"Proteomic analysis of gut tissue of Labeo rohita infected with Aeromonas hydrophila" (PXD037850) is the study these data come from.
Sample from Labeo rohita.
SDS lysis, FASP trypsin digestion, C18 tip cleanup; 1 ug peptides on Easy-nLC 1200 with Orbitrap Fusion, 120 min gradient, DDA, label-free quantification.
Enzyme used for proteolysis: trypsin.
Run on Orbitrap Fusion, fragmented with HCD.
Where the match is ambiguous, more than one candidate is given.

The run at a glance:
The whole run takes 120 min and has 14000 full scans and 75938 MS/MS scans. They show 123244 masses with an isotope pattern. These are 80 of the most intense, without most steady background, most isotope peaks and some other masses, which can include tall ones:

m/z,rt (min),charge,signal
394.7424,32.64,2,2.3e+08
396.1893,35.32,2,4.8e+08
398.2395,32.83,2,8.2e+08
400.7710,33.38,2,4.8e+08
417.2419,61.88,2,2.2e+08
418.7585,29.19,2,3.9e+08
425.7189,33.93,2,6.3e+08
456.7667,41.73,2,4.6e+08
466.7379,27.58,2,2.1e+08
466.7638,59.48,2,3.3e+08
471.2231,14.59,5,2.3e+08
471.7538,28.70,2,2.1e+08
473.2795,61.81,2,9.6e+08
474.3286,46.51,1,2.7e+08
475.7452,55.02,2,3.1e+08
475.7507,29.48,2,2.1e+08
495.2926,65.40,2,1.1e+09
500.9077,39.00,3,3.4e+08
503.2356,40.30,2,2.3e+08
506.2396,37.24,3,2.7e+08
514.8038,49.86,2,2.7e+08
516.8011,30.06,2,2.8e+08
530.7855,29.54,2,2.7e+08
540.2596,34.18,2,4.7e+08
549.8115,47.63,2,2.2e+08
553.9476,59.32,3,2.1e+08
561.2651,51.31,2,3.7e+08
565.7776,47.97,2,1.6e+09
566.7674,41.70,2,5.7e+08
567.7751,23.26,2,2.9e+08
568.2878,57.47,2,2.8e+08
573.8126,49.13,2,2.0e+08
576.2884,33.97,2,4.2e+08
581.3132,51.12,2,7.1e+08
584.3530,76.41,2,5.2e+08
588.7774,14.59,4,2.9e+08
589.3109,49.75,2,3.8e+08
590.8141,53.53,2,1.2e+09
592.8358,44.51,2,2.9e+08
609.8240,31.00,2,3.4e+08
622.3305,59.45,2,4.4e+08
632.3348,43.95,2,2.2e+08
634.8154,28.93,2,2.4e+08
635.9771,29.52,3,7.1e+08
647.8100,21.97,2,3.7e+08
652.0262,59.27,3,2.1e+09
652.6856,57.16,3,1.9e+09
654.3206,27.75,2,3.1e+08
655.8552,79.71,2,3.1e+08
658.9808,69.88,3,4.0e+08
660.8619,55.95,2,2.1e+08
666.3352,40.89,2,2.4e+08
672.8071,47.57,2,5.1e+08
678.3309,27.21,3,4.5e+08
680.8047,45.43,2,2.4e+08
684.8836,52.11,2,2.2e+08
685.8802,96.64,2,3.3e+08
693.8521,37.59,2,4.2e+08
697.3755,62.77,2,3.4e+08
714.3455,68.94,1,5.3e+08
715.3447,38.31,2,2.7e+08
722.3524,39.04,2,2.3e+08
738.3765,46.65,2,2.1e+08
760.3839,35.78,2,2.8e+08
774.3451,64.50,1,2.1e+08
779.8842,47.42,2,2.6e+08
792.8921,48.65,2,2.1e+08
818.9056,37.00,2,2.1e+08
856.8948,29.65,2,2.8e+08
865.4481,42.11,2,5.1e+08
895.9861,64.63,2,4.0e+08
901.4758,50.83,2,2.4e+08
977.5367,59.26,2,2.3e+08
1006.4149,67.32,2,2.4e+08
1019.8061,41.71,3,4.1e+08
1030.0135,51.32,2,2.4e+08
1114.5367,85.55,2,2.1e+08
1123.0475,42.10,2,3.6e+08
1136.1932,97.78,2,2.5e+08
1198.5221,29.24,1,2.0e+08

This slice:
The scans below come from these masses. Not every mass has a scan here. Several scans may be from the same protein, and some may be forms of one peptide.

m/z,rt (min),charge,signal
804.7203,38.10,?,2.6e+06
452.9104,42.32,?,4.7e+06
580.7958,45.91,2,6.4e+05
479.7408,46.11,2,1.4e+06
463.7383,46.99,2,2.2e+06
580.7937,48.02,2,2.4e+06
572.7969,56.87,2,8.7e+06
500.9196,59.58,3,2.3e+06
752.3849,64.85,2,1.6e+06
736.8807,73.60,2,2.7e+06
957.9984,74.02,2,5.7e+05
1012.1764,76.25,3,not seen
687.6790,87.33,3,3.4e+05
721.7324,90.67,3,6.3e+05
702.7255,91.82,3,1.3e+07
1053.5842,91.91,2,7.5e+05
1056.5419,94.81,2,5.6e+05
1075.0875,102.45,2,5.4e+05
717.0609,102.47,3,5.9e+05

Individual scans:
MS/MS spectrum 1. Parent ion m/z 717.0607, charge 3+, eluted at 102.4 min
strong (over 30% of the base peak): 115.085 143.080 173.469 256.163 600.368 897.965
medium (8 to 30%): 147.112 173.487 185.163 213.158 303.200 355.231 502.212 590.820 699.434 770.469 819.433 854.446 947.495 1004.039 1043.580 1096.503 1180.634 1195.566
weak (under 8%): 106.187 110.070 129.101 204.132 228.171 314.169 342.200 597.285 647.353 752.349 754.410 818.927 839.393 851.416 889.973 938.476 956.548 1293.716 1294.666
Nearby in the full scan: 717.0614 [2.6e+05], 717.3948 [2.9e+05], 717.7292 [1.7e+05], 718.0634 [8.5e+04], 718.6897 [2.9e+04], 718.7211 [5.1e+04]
Explained peaks: 147.112 y1+; 303.200 y3+; 600.368 y6+; 699.434 y7+; 770.469 y8+; 956.548 y9+; 1043.580 y10+; 1180.634 y11+; 590.820 y11++; 1293.716 y12+; 754.410 y14++; 818.927 y15++; 854.446 y16++; 897.965 y17++; 947.495 y18++; 1004.039 y19++; 143.080 b1+; 256.163 b2+; 355.231 b3+; 129.101 y1-H2O+; 115.085 a1+; 228.171 a2+; 185.163 internal-LV-CO; 213.158 internal-LV; 110.070 immonium H
Assignment: [Carbamyl]-VLVSAEDVLHSWAVPSLGVK, probability 0.85
Source protein: Cytochrome c oxidase subunit 2 (COX2, H9C4W7)

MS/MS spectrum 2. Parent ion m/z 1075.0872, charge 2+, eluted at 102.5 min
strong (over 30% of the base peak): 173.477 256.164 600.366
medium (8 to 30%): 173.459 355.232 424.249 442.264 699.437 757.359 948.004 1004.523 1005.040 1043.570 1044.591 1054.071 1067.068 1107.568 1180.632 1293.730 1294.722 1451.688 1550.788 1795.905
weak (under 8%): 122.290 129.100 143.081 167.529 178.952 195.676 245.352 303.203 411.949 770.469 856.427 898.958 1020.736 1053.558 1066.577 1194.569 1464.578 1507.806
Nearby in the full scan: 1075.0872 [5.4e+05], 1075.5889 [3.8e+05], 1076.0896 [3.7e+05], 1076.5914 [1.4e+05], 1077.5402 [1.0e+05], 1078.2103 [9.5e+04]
Same neutral mass as scan 1, at another charge and at about the same time. Recurring here: scan 1's b3+, y3+, y6+, y7+, y8+, y10+, y11+ and y12+.
Explained peaks: 303.203 y3+; 600.366 y6+; 699.437 y7+; 770.469 y8+; 1043.570 y10+; 1180.632 y11+; 1293.730 y12+; 1507.806 y14+; 143.081 b1+; 256.164 b2+; 355.232 b3+; 442.264 b4+; 757.359 b7+; 856.427 b8+; 129.100 y1-H2O+; 424.249 b4-H2O+; 1066.577 parent-NH3++
Assignment: [Carbamyl]-VLVSAEDVLHSWAVPSLGVK, probability 0.90
Source protein: Cytochrome c oxidase subunit 2 (COX2, H9C4W7)

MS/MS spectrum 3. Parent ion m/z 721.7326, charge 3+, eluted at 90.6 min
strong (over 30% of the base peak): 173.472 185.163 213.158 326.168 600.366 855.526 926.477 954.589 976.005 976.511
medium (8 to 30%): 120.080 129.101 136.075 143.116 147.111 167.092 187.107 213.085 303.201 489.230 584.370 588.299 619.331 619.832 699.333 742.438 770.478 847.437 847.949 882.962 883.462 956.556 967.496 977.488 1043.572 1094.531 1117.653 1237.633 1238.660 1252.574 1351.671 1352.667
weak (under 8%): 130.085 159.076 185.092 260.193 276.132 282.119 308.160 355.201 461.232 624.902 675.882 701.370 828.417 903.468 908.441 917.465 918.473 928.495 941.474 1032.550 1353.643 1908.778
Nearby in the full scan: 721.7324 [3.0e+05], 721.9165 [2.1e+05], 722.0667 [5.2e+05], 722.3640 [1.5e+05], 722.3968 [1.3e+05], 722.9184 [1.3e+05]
Against scan 1, this peptide measures about 14.02 Da heavier. Shared peaks include scan 1's y1+, y3+, y6+, y8+, y9+ and y10+.
Explained peaks: 147.111 y1+; 303.201 y3+; 600.366 y6+; 770.478 y8+; 956.556 y9+; 1043.572 y10+; 619.331 y11++; 675.882 y12++; 847.437 y15++; 882.962 y16++; 926.477 y17++; 976.005 y18++; 1032.550 y19++; 213.158 b2+; 129.101 y1-H2O+; 130.085 y1-NH3+; 917.465 y17-H2O++; 967.496 y18-NH3++; 185.163 a2+; 619.832 y11++ 13C; 883.462 y16++ 13C; 976.511 y18++ 13C
Assignment: VLVSAEDVLH[Carbamidomethyl]SWAVPSLGVK, probability 0.90
Source protein: Cytochrome c oxidase subunit 2 (COX2, H9C4W7)

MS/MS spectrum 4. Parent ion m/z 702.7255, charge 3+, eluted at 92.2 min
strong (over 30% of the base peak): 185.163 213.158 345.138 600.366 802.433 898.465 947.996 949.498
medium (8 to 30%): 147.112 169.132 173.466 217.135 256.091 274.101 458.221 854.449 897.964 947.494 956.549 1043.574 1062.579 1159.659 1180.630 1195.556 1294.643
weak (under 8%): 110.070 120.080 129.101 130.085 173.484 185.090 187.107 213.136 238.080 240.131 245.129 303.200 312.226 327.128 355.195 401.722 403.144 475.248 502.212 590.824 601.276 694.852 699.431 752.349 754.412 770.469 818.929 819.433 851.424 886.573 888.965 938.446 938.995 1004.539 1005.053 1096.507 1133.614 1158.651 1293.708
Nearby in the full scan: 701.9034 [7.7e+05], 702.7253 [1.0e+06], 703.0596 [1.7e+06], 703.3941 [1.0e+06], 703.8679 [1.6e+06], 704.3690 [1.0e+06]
Relative to scan 3, this peptide measures about 57.02 Da lighter. The peaks in common include that scan's b2+, y1+, y3+, y6+, y8+, y9+ and y10+. Moved by the same mass, divided by the ion's charge: that scan's y11++ to 590.824, y15++ to 818.929, y16++ to 854.449, y17++ to 897.964, y18++ to 947.494.
Explained peaks: 147.112 y1+; 303.200 y3+; 600.366 y6+; 699.431 y7+; 770.469 y8+; 956.549 y9+; 1043.574 y10+; 1180.630 y11+; 590.824 y11++; 1293.708 y12+; 754.412 y14++; 818.929 y15++; 854.449 y16++; 897.964 y17++; 947.494 y18++; 213.158 b2+; 312.226 b3+; 129.101 y1-H2O+; 130.085 y1-NH3+; 888.965 y17-H2O++; 938.995 y18-NH3++; 185.163 a2+; 185.090 internal-PS; 187.107 internal-VS; 355.195 internal-AVPS; 403.144 internal-SAED; 110.070 immonium H; 819.433 y15++ 13C; 898.465 y17++ 13C; 947.996 y18++ 13C
Assignment: VLVSAEDVLHSWAVPSLGVK, probability 0.99
Source protein: Cytochrome c oxidase subunit 2 (COX2, H9C4W7)

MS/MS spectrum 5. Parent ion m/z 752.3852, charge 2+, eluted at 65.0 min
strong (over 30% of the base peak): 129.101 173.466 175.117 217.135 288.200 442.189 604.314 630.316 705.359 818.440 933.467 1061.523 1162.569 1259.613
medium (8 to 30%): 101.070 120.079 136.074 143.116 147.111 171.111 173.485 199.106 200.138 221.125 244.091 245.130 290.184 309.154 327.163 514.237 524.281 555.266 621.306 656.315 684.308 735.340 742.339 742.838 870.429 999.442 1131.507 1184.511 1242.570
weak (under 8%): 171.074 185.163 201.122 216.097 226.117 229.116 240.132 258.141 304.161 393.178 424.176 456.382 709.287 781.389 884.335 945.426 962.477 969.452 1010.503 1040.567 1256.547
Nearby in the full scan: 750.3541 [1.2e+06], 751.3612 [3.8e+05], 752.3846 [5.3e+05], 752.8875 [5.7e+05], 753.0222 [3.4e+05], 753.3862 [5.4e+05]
Explained peaks: 175.117 y1+; 604.314 y5+; 705.359 y6+; 818.440 y7+; 933.467 y8+; 1061.523 y9+; 1162.569 y10+; 1259.613 y11+; 630.316 y11++; 245.130 b2+; 621.306 y11-H2O++; 781.389 b7-H2O+; 217.135 a2+; 171.111 internal-PT-CO; 199.106 internal-PT; 201.122 internal-DL-CO; 216.097 internal-QD-CO; 229.116 internal-DL; 244.091 internal-QD; 309.154 internal-PTQ-H2O; 327.163 internal-PTQ; 442.189 internal-PTQD; 656.315 internal-PTQDLT; 101.070 immonium Q; 120.079 immonium F
Assignment: MIPTQDLTPGQFR, probability 0.99
Source protein: Cytochrome c oxidase subunit 2 (COX2, H9C4W7)

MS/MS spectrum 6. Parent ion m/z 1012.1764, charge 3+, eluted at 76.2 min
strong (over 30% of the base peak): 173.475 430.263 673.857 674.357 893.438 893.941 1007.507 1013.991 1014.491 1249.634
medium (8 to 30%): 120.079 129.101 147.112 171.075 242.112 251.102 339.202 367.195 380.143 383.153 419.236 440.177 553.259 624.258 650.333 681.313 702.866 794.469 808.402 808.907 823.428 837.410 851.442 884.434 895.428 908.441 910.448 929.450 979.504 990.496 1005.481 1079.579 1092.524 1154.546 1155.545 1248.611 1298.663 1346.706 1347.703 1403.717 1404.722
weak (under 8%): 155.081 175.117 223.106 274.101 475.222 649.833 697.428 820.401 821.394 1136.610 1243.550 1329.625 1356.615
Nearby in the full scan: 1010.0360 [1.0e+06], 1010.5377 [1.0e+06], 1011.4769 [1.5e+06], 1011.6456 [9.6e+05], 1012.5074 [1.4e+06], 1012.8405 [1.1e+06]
Explained peaks: -
Assignment: unknown

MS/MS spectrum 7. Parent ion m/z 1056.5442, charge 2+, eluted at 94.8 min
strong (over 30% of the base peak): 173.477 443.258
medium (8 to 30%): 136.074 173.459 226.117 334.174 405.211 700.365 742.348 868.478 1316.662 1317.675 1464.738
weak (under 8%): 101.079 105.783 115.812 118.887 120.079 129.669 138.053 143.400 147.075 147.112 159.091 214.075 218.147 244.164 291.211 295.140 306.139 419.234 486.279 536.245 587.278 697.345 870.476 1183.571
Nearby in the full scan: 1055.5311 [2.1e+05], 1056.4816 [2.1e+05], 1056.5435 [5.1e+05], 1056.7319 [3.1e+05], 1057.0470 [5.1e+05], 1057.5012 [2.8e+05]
Explained peaks: 147.112 y1+; 218.147 y2+; 443.258 y4+; 868.478 y8+; 1316.662 y12+; 334.174 b3+; 405.211 b4+; 536.245 b5+; 306.139 internal-AYA; 120.079 immonium F; 136.074 immonium Y; 1317.675 y12+ 13C
Assignment: VAYAMLFGDYLPQSIPQAK, probability 0.90
Source protein: Sel-1-like protein (ROHU_020617, A0A498N1D0)

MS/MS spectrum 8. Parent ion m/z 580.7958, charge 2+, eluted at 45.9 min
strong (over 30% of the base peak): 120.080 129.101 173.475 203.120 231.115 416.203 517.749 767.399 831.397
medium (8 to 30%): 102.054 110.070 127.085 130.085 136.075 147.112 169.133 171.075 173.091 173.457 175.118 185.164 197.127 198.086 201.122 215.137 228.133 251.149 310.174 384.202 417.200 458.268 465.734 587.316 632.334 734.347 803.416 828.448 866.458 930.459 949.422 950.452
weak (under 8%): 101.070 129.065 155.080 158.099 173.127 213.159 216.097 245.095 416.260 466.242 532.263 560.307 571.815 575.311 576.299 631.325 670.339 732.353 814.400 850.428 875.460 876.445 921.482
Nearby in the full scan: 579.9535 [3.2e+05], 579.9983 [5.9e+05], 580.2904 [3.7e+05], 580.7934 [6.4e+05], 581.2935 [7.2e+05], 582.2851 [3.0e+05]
Explained peaks: 175.118 y1+; 458.268 y4+; 587.316 y5+; 734.347 y6+; 831.397 y7+; 416.203 y7++; 930.459 y8+; 465.734 y8++; 231.115 b2+; 767.399 y7-CH4SO+; 384.202 y7-CH4SO++; 203.120 a2+; 102.054 immonium E
Assignment: MVVPM[Oxidation]ESPVR, probability 0.99
Source protein: Cytochrome c oxidase subunit 2 (COX2, H9C4W7)

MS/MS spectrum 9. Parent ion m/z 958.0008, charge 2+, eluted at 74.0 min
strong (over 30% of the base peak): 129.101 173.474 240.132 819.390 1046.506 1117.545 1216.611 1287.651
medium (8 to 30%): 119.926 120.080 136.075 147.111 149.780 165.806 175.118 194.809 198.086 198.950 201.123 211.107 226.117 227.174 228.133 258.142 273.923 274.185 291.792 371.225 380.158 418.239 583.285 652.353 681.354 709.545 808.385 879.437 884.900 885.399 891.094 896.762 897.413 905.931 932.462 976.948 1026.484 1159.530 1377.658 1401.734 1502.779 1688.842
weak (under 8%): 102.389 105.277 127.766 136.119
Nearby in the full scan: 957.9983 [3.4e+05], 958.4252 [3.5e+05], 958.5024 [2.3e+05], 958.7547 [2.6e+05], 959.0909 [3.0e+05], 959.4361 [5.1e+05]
Explained peaks: -
Assignment: no confident match

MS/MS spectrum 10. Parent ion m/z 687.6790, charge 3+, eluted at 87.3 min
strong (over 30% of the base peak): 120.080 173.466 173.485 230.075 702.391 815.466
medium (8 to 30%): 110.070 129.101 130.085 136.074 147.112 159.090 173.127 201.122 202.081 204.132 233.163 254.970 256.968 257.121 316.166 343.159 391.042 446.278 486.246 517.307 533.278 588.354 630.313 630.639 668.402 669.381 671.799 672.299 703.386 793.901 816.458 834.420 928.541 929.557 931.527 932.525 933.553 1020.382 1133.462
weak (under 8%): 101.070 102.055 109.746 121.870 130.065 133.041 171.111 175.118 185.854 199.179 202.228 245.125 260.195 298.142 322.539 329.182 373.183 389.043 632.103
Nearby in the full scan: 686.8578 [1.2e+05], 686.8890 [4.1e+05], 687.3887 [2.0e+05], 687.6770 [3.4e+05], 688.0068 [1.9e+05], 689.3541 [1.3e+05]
Explained peaks: 147.112 y1+; 260.195 y2+; 446.278 y3+; 517.307 y4+; 588.354 y5+; 702.391 y6+; 815.466 y7+; 928.541 y8+; 201.122 b2+; 329.182 b3+; 1020.382 b8+; 1133.462 b9+; 129.101 y1-H2O+; 130.085 y1-NH3+; 793.901 y13-H2O++; 173.127 a2+; 257.121 internal-NAA; 101.070 immonium Q; 102.055 immonium E; 133.041 immonium C(cam); 159.090 immonium W
Assignment: TVQQC[Carbamidomethyl]C[Carbamidomethyl]ENILLNAAWLK, probability 0.99
Source protein: Aminopeptidase (ROHU_034381, A0A498L5J2)

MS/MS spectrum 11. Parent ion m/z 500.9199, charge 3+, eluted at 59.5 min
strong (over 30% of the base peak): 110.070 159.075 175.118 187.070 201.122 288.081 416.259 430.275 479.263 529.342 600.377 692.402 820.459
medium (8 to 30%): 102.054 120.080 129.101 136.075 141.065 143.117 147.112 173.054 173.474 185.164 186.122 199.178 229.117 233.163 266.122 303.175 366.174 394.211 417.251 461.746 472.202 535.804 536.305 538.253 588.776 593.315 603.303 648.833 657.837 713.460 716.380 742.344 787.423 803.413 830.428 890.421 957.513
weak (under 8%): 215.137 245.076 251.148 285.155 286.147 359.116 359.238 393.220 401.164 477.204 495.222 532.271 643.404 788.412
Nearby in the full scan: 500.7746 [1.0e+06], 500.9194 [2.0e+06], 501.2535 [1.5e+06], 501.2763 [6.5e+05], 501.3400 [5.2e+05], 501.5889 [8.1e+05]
Explained peaks: 175.118 y1+; 303.175 y2+; 416.259 y3+; 529.342 y4+; 692.402 y5+; 820.459 y6+; 957.513 y7+; 479.263 y7++; 535.804 y8++; 593.315 y9++; 657.837 y10++; 187.070 b2+; 286.147 y2-NH3+; 648.833 y10-H2O++; 159.075 a2+; 201.122 internal-DI-CO; 229.117 internal-DI; 245.076 internal-ED; 251.148 internal-IH; 266.122 internal-HQ; 366.174 internal-DIH; 102.054 immonium E; 110.070 immonium H; 136.075 immonium Y; 536.305 y8++ 13C
Assignment: DAEDIHQYLLQR, probability 0.99
Source protein: Aminopeptidase (ROHU_034381, A0A498L5J2)
Probably co-isolated: DGDLAVALAR (2+, m/z 500.78): 173.054 b2+; 288.081 b3+; 359.238 y3+; 401.164 b4+; 430.275 y4+; 472.202 b5+; 600.377 y6+; 713.460 y7+

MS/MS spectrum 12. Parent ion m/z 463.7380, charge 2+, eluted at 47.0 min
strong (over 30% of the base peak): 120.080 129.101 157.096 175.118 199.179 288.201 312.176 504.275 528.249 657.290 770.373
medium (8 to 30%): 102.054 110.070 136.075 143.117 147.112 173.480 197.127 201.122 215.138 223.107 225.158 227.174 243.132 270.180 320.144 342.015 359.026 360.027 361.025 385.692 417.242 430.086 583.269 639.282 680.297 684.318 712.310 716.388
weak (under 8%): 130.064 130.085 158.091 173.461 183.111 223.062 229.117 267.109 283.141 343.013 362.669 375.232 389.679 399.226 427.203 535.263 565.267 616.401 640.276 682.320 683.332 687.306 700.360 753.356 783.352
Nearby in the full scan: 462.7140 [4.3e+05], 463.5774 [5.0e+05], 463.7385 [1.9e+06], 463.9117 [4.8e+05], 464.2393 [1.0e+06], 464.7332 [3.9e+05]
Explained peaks: 175.118 y1+; 312.176 y2+; 427.203 y3+; 528.249 y4+; 657.290 y5+; 770.373 y6+; 385.692 y6++; 157.096 b1+; 270.180 b2+; 158.091 y1-NH3+; 639.282 y5-H2O+; 320.144 y5-H2O++; 129.101 a1+; 215.138 internal-LE-CO; 243.132 internal-LE; 102.054 immonium E; 110.070 immonium H
Assignment: [Carbamyl]-LLETDHR, probability 0.90
Source protein: Cytochrome c oxidase subunit 2 (COX2, H9C4W7)

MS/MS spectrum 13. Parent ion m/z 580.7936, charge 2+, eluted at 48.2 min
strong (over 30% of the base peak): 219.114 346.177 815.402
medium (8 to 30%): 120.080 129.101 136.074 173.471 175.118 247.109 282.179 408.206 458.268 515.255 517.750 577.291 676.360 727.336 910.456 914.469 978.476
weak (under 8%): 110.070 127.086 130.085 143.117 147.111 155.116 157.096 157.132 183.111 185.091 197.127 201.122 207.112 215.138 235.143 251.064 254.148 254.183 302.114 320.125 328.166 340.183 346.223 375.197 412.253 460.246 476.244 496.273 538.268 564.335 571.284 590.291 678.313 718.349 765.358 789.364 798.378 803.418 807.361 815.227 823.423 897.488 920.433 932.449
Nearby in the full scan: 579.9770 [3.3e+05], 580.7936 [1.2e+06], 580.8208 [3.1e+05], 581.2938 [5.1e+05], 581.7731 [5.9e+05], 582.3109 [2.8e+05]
Explained peaks: 175.118 y1+; 458.268 y4+; 718.349 y6+; 815.402 y7+; 408.206 y7++; 914.469 y8+; 247.109 b2+; 346.177 b3+; 798.378 y7-NH3+; 183.111 b2-CH4SO+; 282.179 b3-CH4SO+; 328.166 b3-H2O+; 219.114 a2+; 157.096 internal-SP-CO; 185.091 internal-SP; 197.127 internal-VP
Assignment: M[Oxidation]VVPMESPVR, probability 0.99
Source protein: Cytochrome c oxidase subunit 2 (COX2, H9C4W7)

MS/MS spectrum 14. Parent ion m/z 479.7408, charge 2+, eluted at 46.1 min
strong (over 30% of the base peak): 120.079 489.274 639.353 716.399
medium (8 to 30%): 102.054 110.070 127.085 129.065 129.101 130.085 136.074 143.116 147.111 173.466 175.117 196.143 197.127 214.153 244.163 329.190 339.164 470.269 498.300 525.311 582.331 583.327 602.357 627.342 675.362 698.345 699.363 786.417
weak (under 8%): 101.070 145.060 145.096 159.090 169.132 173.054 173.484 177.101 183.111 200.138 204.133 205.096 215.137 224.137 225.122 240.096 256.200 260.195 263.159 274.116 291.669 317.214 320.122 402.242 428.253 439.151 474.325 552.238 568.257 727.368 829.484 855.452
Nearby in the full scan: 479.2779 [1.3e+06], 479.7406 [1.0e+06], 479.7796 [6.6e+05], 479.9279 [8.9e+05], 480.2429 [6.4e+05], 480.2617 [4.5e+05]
Explained peaks: 175.117 y1+; 329.190 y3+; 428.253 y4+; 525.311 y5+; 263.159 y5++; 582.331 y6+; 291.669 y6++; 639.353 y7+; 786.417 y8+; 173.054 b2+; 320.122 b3+; 145.060 a2+; 120.079 immonium F
Assignment: DGFGGPVGPR, probability 0.99
Source protein: Far upstream element-binding 3-like isoform X1 (ROHU_022662, A0A498MUZ4)
Probably co-isolated: QINLSNIR (2+, m/z 479.28): 402.242 y3+; 489.274 y4+; 602.357 y5+; 716.399 y6+; 829.484 y7+

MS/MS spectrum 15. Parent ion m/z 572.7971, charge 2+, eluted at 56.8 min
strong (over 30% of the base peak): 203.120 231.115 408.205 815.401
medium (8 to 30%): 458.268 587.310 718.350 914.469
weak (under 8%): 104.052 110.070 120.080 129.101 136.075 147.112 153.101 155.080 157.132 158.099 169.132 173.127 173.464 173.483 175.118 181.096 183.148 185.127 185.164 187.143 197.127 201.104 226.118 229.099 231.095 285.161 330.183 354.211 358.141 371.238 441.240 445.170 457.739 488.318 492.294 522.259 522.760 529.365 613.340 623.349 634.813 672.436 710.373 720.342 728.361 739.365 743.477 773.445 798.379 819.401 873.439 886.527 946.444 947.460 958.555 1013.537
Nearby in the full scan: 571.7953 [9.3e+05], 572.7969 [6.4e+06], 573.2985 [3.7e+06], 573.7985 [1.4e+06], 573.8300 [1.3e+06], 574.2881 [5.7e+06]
Against scan 13, this peptide measures about 15.99 Da lighter. Recurring here: scan 13's y1+, y4+, y6+, y7+, y7++ and y8+. Moved by the same mass: scan 13's b2+ to 231.115, b3+ to 330.183.
Explained peaks: 175.118 y1+; 371.238 y3+; 458.268 y4+; 587.310 y5+; 718.350 y6+; 815.401 y7+; 408.205 y7++; 914.469 y8+; 457.739 y8++; 1013.537 y9+; 231.115 b2+; 330.183 b3+; 354.211 y3-NH3+; 441.240 y4-NH3+; 798.379 y7-NH3+; 203.120 a2+; 169.132 internal-VP-CO; 197.127 internal-VP; 201.104 internal-PM-CO; 229.099 internal-PM; 358.141 internal-PME; 445.170 internal-PMES; 104.052 immonium M
Assignment: MVVPMESPVR, probability 0.99
Source protein: Cytochrome c oxidase subunit 2 (COX2, H9C4W7)

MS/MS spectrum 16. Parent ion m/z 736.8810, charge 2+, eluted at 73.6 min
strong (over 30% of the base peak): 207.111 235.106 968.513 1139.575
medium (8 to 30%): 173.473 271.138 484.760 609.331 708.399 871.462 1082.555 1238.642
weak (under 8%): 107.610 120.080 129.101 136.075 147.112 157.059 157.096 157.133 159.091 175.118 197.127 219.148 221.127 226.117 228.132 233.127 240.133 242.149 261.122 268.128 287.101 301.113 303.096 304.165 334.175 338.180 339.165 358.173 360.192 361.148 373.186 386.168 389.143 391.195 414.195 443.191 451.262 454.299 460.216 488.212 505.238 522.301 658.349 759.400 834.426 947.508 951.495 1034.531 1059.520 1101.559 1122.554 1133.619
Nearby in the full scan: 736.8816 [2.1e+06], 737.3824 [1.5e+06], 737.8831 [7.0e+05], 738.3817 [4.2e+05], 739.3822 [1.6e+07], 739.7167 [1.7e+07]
Explained peaks: 175.118 y1+; 338.180 y2+; 451.262 y3+; 522.301 y4+; 609.331 y5+; 708.399 y6+; 871.462 y7+; 968.513 y8+; 484.760 y8++; 1082.555 y9+; 1139.575 y10+; 1238.642 y11+; 235.106 b2+; 334.175 b3+; 391.195 b4+; 505.238 b5+; 951.495 y8-NH3+; 1122.554 y10-NH3+; 373.186 b4-H2O+; 488.212 b5-NH3+; 207.111 a2+; 129.101 internal-VG-CO; 157.096 internal-VG; 233.127 internal-PY-CO; 261.122 internal-PY; 271.138 internal-VGN; 304.165 internal-FVG; 360.192 internal-PYV; 120.080 immonium F; 136.075 immonium Y
Assignment: SFVGNPYVSALYR, probability 0.99
Source protein: Phospholipid phosphatase 3-like isoform X2 (ROHU_003540, A0A498NW93)

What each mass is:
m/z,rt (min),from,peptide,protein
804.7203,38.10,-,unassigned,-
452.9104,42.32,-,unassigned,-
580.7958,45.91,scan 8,MVVPM[Oxidation]ESPVR,COX2
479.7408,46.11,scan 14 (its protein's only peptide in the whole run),DGFGGPVGPR,Far upstream element-binding 3-like isoform X1 (A0A498MUZ4) (rests on one peptide)
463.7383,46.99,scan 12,[Carbamyl]-LLETDHR,COX2
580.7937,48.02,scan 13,M[Oxidation]VVPMESPVR,COX2
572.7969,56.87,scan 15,MVVPMESPVR,COX2
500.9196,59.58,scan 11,DAEDIHQYLLQR,Aminopeptidase (A0A498L5J2)
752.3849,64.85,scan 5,MIPTQDLTPGQFR,COX2
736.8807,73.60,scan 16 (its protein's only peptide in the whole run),SFVGNPYVSALYR,Phospholipid phosphatase 3-like isoform X2 (A0A498NW93) (rests on one peptide)
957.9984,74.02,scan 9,unassigned,-
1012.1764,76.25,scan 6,unassigned,-
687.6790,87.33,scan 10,TVQQC[Carbamidomethyl]C[Carbamidomethyl]ENILLNAAWLK,Aminopeptidase (A0A498L5J2)
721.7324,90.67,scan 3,VLVSAEDVLH[Carbamidomethyl]SWAVPSLGVK,COX2
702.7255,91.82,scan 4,VLVSAEDVLHSWAVPSLGVK,COX2
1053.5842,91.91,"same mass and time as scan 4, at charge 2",VLVSAEDVLHSWAVPSLGVK,COX2
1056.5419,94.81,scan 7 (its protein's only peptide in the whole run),VAYAMLFGDYLPQSIPQAK,Sel-1-like protein (A0A498N1D0) (rests on one peptide)
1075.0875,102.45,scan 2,[Carbamyl]-VLVSAEDVLHSWAVPSLGVK,COX2
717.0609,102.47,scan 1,[Carbamyl]-VLVSAEDVLHSWAVPSLGVK,COX2

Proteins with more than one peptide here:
- Scans 1, 2, 3, 4, 5, 8, 12, 13 and 15: 4 peptides of Cytochrome c oxidase subunit 2 (COX2, H9C4W7). These scans cover residues 122-171 of its 230 residues.
- Scans 10 and 11: 2 peptides of Aminopeptidase (ROHU_034381, A0A498L5J2). These scans cover residues 839-855 and 857-868 of its 873 residues.